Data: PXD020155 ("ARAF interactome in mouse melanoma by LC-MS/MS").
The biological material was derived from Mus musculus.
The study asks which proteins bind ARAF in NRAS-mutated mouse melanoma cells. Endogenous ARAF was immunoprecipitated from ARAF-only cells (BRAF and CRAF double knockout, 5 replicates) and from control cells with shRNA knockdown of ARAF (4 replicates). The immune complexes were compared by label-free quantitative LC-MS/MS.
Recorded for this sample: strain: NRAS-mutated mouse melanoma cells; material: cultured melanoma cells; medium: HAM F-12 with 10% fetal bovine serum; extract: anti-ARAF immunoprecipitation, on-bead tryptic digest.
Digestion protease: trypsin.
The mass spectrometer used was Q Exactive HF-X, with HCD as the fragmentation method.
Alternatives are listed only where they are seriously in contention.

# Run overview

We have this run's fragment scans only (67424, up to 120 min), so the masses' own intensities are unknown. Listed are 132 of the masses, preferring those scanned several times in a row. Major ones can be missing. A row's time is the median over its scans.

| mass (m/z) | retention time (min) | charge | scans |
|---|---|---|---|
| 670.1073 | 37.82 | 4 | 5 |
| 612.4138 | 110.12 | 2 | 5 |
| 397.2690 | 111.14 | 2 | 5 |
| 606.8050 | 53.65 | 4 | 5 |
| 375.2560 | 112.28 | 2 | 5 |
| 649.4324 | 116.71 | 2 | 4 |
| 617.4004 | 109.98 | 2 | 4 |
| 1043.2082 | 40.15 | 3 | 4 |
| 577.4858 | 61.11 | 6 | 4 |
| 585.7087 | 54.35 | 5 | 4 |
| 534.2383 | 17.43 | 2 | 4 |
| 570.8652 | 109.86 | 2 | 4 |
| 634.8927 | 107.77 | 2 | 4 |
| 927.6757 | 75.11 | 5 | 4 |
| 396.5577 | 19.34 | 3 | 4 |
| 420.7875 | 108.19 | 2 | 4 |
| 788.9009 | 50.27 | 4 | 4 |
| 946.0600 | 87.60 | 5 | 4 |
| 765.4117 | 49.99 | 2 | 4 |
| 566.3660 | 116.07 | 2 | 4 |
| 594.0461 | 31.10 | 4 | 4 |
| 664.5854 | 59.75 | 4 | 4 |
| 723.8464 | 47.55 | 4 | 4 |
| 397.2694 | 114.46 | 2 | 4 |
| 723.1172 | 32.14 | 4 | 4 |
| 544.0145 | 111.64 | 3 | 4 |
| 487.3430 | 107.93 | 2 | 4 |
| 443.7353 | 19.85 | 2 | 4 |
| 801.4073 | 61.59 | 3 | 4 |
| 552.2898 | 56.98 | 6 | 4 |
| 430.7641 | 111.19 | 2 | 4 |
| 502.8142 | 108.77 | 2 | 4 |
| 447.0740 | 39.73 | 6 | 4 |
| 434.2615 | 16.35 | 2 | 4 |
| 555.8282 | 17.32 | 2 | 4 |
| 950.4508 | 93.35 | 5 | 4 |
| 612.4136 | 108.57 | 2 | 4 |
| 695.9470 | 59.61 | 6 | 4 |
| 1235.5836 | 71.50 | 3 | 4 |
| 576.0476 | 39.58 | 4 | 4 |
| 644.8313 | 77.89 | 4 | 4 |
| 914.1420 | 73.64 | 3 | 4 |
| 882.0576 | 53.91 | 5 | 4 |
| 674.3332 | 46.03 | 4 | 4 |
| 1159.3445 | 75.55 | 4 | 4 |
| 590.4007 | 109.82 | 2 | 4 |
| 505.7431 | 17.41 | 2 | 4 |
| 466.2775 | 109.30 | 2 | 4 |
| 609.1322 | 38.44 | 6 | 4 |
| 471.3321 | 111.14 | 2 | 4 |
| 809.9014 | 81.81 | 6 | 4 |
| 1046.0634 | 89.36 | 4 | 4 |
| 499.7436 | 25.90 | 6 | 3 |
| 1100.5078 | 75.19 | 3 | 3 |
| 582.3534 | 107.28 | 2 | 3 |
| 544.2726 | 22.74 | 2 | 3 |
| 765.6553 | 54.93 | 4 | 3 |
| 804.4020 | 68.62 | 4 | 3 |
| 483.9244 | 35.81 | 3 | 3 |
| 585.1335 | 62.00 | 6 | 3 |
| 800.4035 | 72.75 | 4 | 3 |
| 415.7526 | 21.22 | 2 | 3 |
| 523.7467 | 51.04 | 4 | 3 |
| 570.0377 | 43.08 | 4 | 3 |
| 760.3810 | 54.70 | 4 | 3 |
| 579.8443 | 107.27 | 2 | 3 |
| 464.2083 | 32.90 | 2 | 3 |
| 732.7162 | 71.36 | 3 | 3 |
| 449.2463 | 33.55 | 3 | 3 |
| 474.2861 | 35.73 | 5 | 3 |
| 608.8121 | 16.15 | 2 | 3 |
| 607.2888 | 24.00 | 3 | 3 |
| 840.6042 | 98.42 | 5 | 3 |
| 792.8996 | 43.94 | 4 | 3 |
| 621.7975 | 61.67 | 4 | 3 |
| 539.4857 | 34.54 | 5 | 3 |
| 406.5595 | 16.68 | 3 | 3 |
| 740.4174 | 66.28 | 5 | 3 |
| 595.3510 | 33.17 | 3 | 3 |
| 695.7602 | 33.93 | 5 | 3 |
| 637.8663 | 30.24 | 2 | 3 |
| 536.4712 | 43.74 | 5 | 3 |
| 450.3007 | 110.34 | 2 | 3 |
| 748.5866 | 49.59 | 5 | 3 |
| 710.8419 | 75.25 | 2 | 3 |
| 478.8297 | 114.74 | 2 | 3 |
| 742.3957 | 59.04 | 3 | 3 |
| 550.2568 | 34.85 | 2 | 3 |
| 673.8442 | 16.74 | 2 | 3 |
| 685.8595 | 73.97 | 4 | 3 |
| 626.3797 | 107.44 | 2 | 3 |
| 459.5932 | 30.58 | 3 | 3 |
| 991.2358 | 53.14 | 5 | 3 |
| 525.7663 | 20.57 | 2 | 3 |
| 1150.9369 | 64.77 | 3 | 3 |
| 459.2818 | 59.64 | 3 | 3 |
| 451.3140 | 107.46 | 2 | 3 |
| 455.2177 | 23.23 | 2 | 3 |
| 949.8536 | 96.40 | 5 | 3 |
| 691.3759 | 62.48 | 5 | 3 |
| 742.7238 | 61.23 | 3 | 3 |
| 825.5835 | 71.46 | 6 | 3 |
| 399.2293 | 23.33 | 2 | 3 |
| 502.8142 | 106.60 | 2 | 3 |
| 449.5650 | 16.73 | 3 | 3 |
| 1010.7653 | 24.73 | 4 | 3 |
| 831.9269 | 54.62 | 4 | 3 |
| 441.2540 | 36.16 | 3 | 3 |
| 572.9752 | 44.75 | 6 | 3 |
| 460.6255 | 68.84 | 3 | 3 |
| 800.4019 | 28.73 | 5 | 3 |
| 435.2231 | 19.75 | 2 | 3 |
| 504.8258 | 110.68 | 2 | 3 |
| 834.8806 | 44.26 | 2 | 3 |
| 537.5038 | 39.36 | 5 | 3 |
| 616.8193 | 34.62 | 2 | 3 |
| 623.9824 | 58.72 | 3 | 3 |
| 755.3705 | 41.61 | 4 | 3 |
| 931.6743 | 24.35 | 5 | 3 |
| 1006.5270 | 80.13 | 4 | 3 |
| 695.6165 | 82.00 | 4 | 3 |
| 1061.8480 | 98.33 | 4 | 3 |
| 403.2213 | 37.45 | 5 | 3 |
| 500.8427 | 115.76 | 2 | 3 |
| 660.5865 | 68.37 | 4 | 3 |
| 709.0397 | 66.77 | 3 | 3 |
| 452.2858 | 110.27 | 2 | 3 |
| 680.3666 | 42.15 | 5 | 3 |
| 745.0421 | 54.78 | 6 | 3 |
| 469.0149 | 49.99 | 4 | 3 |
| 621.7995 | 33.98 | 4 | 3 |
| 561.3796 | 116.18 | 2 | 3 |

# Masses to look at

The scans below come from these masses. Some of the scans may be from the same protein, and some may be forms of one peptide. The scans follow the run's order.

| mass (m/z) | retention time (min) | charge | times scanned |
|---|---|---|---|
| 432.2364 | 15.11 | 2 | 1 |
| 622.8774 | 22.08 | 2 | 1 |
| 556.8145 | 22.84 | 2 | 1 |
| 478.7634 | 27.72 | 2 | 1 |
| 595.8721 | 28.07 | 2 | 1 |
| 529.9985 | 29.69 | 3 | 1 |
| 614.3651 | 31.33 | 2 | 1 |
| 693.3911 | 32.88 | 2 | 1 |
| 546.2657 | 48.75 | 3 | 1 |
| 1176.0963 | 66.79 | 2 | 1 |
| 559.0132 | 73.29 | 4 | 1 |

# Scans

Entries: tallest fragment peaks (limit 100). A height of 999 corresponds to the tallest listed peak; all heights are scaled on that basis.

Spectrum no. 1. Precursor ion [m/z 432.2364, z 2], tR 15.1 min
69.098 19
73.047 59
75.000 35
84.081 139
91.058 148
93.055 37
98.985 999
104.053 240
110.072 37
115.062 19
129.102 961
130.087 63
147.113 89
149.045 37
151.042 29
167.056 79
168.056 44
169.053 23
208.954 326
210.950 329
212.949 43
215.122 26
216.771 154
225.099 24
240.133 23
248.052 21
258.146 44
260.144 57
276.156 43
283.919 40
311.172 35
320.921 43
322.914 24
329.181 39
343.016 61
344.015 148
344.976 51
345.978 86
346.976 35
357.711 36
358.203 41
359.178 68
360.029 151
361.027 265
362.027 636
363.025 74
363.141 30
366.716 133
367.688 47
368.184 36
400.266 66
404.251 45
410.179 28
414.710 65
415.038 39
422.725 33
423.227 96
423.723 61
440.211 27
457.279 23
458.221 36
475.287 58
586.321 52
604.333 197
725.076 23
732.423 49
Interpreted peaks:
y1 +K: 147.113
y2 +E: 276.156
y3 +K: 404.251
y4 +A: 475.287
y5 +E: 604.333
y6 +K: 732.423
y6^2+: 366.716
b2 +MK: 260.144
y1-H2O: 129.102
y1-NH3: 130.087
y2-H2O: 258.146
y4-H2O: 457.279
y5-H2O: 586.321
y6-H2O^2+: 357.711
y6-NH3^2+: 358.203
p-H2O^2+: 423.227
p-NH3^2+: 423.723
K-NH3 immonium: 84.081
M immonium: 104.053
Top hit: MKEAKEK
Confidence: almost certain, 99%
Alternatives: -

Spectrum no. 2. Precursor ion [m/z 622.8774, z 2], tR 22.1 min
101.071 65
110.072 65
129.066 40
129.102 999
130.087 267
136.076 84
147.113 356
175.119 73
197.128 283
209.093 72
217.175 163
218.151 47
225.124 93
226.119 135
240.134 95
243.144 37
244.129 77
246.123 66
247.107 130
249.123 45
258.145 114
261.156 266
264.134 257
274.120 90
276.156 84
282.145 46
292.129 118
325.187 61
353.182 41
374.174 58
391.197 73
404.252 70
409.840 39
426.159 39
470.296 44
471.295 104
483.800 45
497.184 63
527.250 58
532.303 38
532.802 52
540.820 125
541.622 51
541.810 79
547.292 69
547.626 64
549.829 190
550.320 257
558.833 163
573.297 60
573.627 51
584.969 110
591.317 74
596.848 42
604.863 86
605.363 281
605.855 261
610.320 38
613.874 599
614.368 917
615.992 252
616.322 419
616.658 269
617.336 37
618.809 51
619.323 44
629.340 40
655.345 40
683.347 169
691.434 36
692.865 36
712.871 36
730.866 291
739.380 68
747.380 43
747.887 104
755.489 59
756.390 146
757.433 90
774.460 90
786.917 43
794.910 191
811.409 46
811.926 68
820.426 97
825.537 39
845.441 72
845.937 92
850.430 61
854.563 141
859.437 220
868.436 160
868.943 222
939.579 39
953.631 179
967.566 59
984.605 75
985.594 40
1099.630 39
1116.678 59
Interpreted peaks:
y1 +K: 147.113
y2 +N: 261.156
y4 +PL: 471.295
y6 +RK: 755.489
y7 +V: 854.563
y8 +V: 953.631
y9 +Y: 1116.678
b2 +QY: 292.129
b3 +V: 391.197
b6 +VRK: 774.460
b8 +PL: 984.605
b9^2+ +N: 549.829
y1-H2O: 129.102
y1-NH3: 130.087
y2-H2O: 243.144
y2-NH3: 244.129
b2-H2O: 274.120
b3-NH3: 374.174
b5-NH3: 629.340
b6-NH3: 757.433
b8-NH3: 967.566
b8-H2O^2+: 483.800
b9-H2O^2+: 540.820
a1: 101.071
a2: 264.134
p-H2O^2+: 613.874
p-NH3^2+: 614.368
internal-PLN: 325.187
Y immonium: 136.076
Top hit: QYVVRKPLNK
Confidence: almost certain, 99%
Alternatives: -

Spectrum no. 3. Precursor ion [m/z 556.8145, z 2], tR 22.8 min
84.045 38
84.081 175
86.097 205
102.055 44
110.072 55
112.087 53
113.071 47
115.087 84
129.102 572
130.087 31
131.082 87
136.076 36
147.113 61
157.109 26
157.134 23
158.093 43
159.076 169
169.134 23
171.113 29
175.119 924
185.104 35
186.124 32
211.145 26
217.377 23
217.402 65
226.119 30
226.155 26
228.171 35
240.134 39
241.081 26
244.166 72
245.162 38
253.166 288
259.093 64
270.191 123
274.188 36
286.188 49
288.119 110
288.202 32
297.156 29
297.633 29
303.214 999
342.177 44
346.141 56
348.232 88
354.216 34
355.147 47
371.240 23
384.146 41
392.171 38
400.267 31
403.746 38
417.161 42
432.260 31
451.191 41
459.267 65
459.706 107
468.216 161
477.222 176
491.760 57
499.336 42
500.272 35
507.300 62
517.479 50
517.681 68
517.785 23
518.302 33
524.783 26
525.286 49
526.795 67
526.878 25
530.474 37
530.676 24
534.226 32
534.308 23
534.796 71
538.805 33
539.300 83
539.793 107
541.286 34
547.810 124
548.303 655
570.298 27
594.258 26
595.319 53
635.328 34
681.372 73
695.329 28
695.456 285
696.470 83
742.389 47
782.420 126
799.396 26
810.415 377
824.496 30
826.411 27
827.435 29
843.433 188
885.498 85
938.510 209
Interpreted peaks:
y1 +R: 175.119
y2 +K: 303.214
y3 +E: 432.260
y4 +Y: 595.319
y5 +F: 742.389
y6 +T: 843.433
y7^2+ +R: 500.272
b2 +LR: 270.191
b3 +T: 371.240
b5 +FY: 681.372
b6 +E: 810.415
b7 +K: 938.510
y1-H2O: 157.109
y1-NH3: 158.093
y2-NH3: 286.188
y6-NH3: 826.411
y7-NH3^2+: 491.760
b2-NH3: 253.166
b3-NH3: 354.216
a6: 782.420
p-H2O^2+: 547.810
p-NH3^2+: 548.303
E-H2O immonium: 84.045
K-NH3 immonium: 84.081
L/I immonium: 86.097
E immonium: 102.055
R-NH3 immonium: 112.087
Y immonium: 136.076
Top hit: LRTFYEKR
Confidence: almost certain, 99%
Alternatives: -

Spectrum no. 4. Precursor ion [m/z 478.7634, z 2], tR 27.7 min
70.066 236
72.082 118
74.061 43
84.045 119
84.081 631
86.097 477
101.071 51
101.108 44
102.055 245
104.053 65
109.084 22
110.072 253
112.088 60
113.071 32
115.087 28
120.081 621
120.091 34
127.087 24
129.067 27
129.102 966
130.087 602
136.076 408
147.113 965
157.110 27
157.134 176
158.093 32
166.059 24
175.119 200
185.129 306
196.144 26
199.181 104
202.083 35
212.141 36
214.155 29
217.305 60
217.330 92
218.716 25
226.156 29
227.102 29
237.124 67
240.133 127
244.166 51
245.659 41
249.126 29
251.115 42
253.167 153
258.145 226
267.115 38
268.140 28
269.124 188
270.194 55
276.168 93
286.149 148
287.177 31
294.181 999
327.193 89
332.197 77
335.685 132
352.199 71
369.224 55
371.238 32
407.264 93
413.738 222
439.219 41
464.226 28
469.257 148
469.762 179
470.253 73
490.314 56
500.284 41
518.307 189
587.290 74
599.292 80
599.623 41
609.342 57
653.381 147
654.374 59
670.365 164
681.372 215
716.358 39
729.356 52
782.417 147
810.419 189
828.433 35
Against scan 3, this peptide measures about 156.10 Da lighter. Recurring here: scan 3's b2, b3, b5 and b6. Moved by the same mass: scan 3's y2 to 147.113 (y1 here), y4 to 439.219 (y3 here).
Interpreted peaks:
y1 +K: 147.113
y3 +YE: 439.219
b2 +LR: 270.194
b3 +T: 371.238
b4 +F: 518.307
b5 +Y: 681.372
b6 +E: 810.419
y1-H2O: 129.102
y1-NH3: 130.087
y2-H2O: 258.145
b2-NH3: 253.167
a4: 490.314
a5: 653.381
a6: 782.417
p-H2O^2+: 469.762
p-NH3^2+: 470.253
T immonium: 74.061
E-H2O immonium: 84.045
K-NH3 immonium: 84.081
L/I immonium: 86.097
K immonium: 101.108
E immonium: 102.055
R-NH3 immonium: 112.088
F immonium: 120.081
Y immonium: 136.076
Top hit: LRTFYEK
Confidence: highly likely, 85%
Alternatives: other (less likely, 15%)

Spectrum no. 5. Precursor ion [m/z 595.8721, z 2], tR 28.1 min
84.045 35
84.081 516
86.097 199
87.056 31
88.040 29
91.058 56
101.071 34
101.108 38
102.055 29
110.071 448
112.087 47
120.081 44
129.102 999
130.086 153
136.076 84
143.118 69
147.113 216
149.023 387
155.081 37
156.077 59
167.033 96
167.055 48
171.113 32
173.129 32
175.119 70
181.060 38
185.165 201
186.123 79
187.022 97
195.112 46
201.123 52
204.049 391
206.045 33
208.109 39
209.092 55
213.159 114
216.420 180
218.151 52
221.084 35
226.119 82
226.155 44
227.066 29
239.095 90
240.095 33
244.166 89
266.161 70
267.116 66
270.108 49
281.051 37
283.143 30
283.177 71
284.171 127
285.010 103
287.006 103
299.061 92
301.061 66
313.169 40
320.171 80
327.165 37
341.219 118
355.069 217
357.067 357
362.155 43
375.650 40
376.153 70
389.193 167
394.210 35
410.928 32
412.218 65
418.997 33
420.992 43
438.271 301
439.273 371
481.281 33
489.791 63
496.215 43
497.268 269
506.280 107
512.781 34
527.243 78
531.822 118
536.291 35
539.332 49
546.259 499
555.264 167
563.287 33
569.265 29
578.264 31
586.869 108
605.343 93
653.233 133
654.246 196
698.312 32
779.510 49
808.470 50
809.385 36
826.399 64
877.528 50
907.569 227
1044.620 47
Interpreted peaks:
y1 +K: 147.113
y2 +H: 284.171
y7: 877.528
y7^2+: 439.273
y8^2+ +T: 489.791
y9^2+ +V: 539.332
b2 +LV: 213.159
b7: 779.510
b8 +Q: 907.569
b9 +H: 1044.620
y1-H2O: 129.102
y1-NH3: 130.086
y2-H2O: 266.161
y8-NH3^2+: 481.281
a2: 185.165
p-H2O^2+: 586.869
internal-VLQ: 341.219
Q-NH3 immonium: 84.045
K-NH3 immonium: 84.081
L/I immonium: 86.097
Q immonium: 101.071
K immonium: 101.108
H immonium: 110.071
R-NH3 immonium: 112.087
Top hit: LVTPRVLQHK
Confidence: more likely than not, 80%
Alternatives: other (less likely, 20%)

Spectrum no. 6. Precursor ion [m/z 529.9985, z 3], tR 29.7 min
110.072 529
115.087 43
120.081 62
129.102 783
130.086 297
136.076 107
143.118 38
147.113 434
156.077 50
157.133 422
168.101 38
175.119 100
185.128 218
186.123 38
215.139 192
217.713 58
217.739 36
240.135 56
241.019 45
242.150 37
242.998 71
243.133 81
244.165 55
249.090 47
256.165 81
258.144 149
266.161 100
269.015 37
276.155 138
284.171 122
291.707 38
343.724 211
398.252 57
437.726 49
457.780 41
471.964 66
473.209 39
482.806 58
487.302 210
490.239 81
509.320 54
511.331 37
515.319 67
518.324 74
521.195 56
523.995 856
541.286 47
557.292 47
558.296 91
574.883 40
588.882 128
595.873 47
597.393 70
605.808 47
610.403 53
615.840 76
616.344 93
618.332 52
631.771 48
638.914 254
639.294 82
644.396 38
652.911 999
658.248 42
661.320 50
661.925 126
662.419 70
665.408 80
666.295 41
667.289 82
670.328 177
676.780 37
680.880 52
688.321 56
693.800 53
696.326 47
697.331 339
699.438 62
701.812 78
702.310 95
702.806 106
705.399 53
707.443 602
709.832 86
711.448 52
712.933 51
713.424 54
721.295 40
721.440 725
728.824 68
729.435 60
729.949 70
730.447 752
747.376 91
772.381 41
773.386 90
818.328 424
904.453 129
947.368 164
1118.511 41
Interpreted peaks:
y1 +K: 147.113
y2 +H: 284.171
y10^2+: 595.873
b2 +IQ: 242.150
b3 +R: 398.252
b4 +L: 511.331
b5 +V: 610.403
b6 +T: 711.448
b8^2+ +PR: 482.806
b10^2+ +VL: 588.882
b11^2+ +Q: 652.911
b12^2+ +H: 721.440
y1-H2O: 129.102
y1-NH3: 130.086
y2-H2O: 266.161
y11-NH3^2+: 665.408
y12-NH3^2+: 729.435
b11-NH3^2+: 644.396
b12-NH3^2+: 712.933
p-H2O^3+: 523.995
H immonium: 110.072
Top hit: IQRLVTPRVLQHK
Confidence: almost certain, 99%
Alternatives: -

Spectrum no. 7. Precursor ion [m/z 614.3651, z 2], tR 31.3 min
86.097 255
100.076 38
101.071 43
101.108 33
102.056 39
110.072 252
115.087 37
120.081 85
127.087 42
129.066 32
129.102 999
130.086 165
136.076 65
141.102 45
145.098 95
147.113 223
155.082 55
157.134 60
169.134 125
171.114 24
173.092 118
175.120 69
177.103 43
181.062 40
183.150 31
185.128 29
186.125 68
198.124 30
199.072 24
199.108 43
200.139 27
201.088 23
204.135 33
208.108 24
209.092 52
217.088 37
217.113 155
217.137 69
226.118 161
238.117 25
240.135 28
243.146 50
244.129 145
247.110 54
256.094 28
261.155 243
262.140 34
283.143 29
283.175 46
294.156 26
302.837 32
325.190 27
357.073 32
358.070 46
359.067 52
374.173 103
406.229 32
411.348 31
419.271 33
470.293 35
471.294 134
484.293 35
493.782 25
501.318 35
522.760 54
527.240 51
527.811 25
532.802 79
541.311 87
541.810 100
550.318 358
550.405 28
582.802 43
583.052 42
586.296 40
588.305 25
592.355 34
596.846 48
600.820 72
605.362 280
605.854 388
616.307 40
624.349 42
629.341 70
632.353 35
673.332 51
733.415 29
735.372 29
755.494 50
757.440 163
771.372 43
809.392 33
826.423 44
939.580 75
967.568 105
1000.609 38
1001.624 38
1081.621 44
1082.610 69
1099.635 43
Compared with scan 2, the neutral mass is about 17.02 Da lighter. Shared peaks include that scan's y1, y2, y4 and y6. Shifted by that mass, divided by the ion's charge: that scan's b3 to 374.173, b6 to 757.440, b8 to 967.568, b9^2+ to 541.311.
Interpreted peaks:
y1 +K: 147.113
y2 +N: 261.155
y4 +PL: 471.294
y6 +RK: 755.494
b3 +(-17.03)-QYV: 374.173
b5 +VR: 629.341
b6 +K: 757.440
b8 +PL: 967.568
b8^2+: 484.293
b9 +N: 1081.621
b9^2+: 541.311
y1-H2O: 129.102
y1-NH3: 130.086
y2-H2O: 243.146
y2-NH3: 244.129
y7-NH3^2+: 419.271
b9-NH3^2+: 532.802
a2: 247.110
a8: 939.580
p-H2O^2+: 605.362
p-NH3^2+: 605.854
internal-PLN: 325.190
L/I immonium: 86.097
Q immonium: 101.071
K immonium: 101.108
Y immonium: 136.076
b9^2+ isotope: 541.810
Top hit: (-17.03)-QYVVRKPLNK
Confidence: almost certain, 99%
Alternatives: -

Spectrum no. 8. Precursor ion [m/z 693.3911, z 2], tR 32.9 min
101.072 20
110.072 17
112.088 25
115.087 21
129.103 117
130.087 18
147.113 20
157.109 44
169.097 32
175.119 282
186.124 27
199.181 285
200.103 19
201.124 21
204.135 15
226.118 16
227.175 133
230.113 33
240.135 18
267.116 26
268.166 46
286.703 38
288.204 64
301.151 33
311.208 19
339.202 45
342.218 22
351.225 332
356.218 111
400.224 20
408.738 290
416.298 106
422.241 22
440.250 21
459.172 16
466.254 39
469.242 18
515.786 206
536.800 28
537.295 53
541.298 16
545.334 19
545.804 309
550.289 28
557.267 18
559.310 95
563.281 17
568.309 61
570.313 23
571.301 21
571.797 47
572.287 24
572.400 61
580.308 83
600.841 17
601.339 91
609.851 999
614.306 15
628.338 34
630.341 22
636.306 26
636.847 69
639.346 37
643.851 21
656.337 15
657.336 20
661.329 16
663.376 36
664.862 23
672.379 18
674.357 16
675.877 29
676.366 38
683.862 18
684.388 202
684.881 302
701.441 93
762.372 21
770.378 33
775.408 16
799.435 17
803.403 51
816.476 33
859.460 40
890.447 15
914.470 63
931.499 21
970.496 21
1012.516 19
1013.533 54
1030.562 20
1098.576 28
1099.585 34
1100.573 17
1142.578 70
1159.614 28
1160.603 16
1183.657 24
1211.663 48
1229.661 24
Interpreted peaks:
y1 +R: 175.119
y2 +L: 288.204
y3 +K: 416.298
y4 +R: 572.400
y5 +E: 701.441
y5^2+: 351.225
y6 +D: 816.476
y6^2+: 408.738
y7 +D: 931.499
y7^2+: 466.254
y8 +V: 1030.562
y8^2+: 515.786
y9 +E: 1159.614
y9^2+: 580.308
y10^2+ +I: 636.847
b2 +LI: 227.175
b3 +E: 356.218
b5 +VD: 570.313
b9: 1098.576
b10 +L: 1211.663
y1-H2O: 157.109
y5-H2O^2+: 342.218
y6-NH3: 799.435
y6-NH3^2+: 400.224
y7-NH3: 914.470
y8-NH3: 1013.533
y9-NH3: 1142.578
y9-H2O^2+: 571.301
y9-NH3^2+: 571.797
y10-NH3^2+: 628.338
a2: 199.181
p-H2O^2+: 684.388
p-NH3^2+: 684.881
internal-EVDD: 459.172
R-NH3 immonium: 112.088
b9 isotope: 1099.585
Top hit: LIEVDDERKLR
Confidence: almost certain, 99%
Alternatives: -

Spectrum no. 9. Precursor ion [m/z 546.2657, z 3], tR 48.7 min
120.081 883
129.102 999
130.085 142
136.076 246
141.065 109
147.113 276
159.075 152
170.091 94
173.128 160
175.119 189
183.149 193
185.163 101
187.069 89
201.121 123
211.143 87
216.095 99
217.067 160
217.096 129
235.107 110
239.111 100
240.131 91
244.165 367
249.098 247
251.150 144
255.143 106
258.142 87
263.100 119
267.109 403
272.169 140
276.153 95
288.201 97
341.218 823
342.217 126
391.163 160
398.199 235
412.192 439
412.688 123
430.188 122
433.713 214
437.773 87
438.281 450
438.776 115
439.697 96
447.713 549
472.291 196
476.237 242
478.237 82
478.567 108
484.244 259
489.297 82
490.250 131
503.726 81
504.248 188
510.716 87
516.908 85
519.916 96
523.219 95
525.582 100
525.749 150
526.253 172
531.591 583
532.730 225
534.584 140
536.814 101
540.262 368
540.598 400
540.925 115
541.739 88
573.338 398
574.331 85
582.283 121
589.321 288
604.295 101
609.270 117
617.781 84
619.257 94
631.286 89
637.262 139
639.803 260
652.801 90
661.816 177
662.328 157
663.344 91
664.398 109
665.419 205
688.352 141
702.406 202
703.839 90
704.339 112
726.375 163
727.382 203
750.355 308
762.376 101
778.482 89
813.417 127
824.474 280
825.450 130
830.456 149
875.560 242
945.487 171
Interpreted peaks:
y1 +R: 175.119
y2 +P: 272.169
y4 +TV: 472.291
y5 +T: 573.338
y11^2+: 604.295
y12^2+ +D: 661.816
y13^3+ +K: 484.244
b2 +GE: 187.069
b4 +KD: 430.188
b10^2+: 532.730
y2-NH3: 255.143
y12-H2O^2+: 652.801
b5-NH3: 526.253
a2: 159.075
p-H2O^3+: 540.262
p-NH3^3+: 540.598
Top hit: GEKDIPGLTDTTVPR, carrying a calcium ion in place of two protons (+37.947 Da) at an undetermined site
Confidence: less likely, 30%
Alternatives: other (more likely than not, 70%)

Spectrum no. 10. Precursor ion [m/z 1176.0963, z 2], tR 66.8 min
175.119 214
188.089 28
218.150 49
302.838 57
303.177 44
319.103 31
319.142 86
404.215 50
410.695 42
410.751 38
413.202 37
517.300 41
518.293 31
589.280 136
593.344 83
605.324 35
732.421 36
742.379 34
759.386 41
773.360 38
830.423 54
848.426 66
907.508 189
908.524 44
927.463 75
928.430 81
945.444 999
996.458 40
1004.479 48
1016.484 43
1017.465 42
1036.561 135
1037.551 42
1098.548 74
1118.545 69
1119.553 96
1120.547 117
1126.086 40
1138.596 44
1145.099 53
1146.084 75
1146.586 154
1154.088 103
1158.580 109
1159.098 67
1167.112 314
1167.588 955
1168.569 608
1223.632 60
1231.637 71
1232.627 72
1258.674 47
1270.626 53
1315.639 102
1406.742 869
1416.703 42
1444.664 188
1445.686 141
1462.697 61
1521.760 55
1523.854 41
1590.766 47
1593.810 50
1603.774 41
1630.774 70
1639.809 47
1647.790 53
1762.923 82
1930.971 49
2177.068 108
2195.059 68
Interpreted peaks:
y1 +R: 175.119
y5: 593.344
y7 +WK: 907.508
y8 +E: 1036.561
y12: 1406.742
y13 +D: 1521.760
y16 +VAA: 1762.923
y20: 2195.059
b5: 589.280
b7 +VA: 759.386
b8 +A: 830.423
b9 +D: 945.444
b10 +A: 1016.484
b13 +LGE: 1315.639
b14 +E: 1444.664
b15 +W: 1630.774
b20: 2177.068
b9-NH3: 928.430
b12-H2O: 1168.569
p-H2O^2+: 1167.112
p-NH3^2+: 1167.588
Top hit: RMATEVAADALGEEWKGYVVR
Confidence: almost certain, 99%
Alternatives: -

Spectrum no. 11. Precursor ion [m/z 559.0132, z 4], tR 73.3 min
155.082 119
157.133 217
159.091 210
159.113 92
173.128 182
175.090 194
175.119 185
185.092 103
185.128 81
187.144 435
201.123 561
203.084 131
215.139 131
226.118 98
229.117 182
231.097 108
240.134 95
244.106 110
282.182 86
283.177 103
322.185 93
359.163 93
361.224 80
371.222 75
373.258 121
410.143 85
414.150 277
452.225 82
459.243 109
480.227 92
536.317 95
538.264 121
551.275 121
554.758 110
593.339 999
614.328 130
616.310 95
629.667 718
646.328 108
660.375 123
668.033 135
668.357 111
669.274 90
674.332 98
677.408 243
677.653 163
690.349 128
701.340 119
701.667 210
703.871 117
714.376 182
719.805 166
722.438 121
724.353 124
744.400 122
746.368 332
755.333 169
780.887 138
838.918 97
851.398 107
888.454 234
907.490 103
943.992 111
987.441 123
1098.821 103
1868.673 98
Interpreted peaks:
y1 +R: 175.119
y3 +VV: 373.258
y4 +Y: 536.317
y5 +G: 593.339
y6^2+ +K: 361.224
y11^2+: 668.357
y12^2+ +A: 703.871
y15^2+ +AAD(+37.95): 851.398
y18^3+ +TEV: 677.653
y19^3+ +A: 701.340
b2 +MA: 203.084
a2: 175.090
p-NH3^4+: 554.758
W immonium: 159.091
Top hit: MATEVAADALGEEWKGYVVR and a calcium ion in place of two protons (+37.947 Da), position not fixed by the fragments
Confidence: highly likely, 90%
Alternatives: -

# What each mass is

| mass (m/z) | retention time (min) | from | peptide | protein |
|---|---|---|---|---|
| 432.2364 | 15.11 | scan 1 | MKEAKEK | Rps6 |
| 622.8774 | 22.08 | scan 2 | QYVVRKPLNK | Rps6 |
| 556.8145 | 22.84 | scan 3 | LRTFYEKR | Rps6 |
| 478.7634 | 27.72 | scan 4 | LRTFYEK | Rps6 |
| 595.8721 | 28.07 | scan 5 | LVTPRVLQHK (uncertain) | Rps6, if the peptide is right |
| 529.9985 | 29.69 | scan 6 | IQRLVTPRVLQHK | Rps6 |
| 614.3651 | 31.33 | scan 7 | (-17.03)-QYVVRKPLNK | Rps6 |
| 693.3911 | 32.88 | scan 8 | LIEVDDERKLR | Rps6 |
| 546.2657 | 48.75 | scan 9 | GEKDIPGLTDTTVPR plus a calcium ion in place of two protons (+37.947 Da), site not determined (only a guess) | Rps6, if the peptide is right |
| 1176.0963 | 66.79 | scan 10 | RMATEVAADALGEEWKGYVVR | Rps6 |
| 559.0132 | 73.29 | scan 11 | MATEVAADALGEEWKGYVVR, carrying a calcium ion in place of two protons (+37.947 Da) at an undetermined site | Rps6 |

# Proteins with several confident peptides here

- Scans 1, 2, 3, 4, 6, 7, 8, 10 and 11: 8 peptides of Small ribosomal subunit protein eS6 (Rps6, P62754). These scans cover residues 15-51, 155-164, 176-188 and 217-223 of its 249 residues. Scans 5 and 9 may belong here too.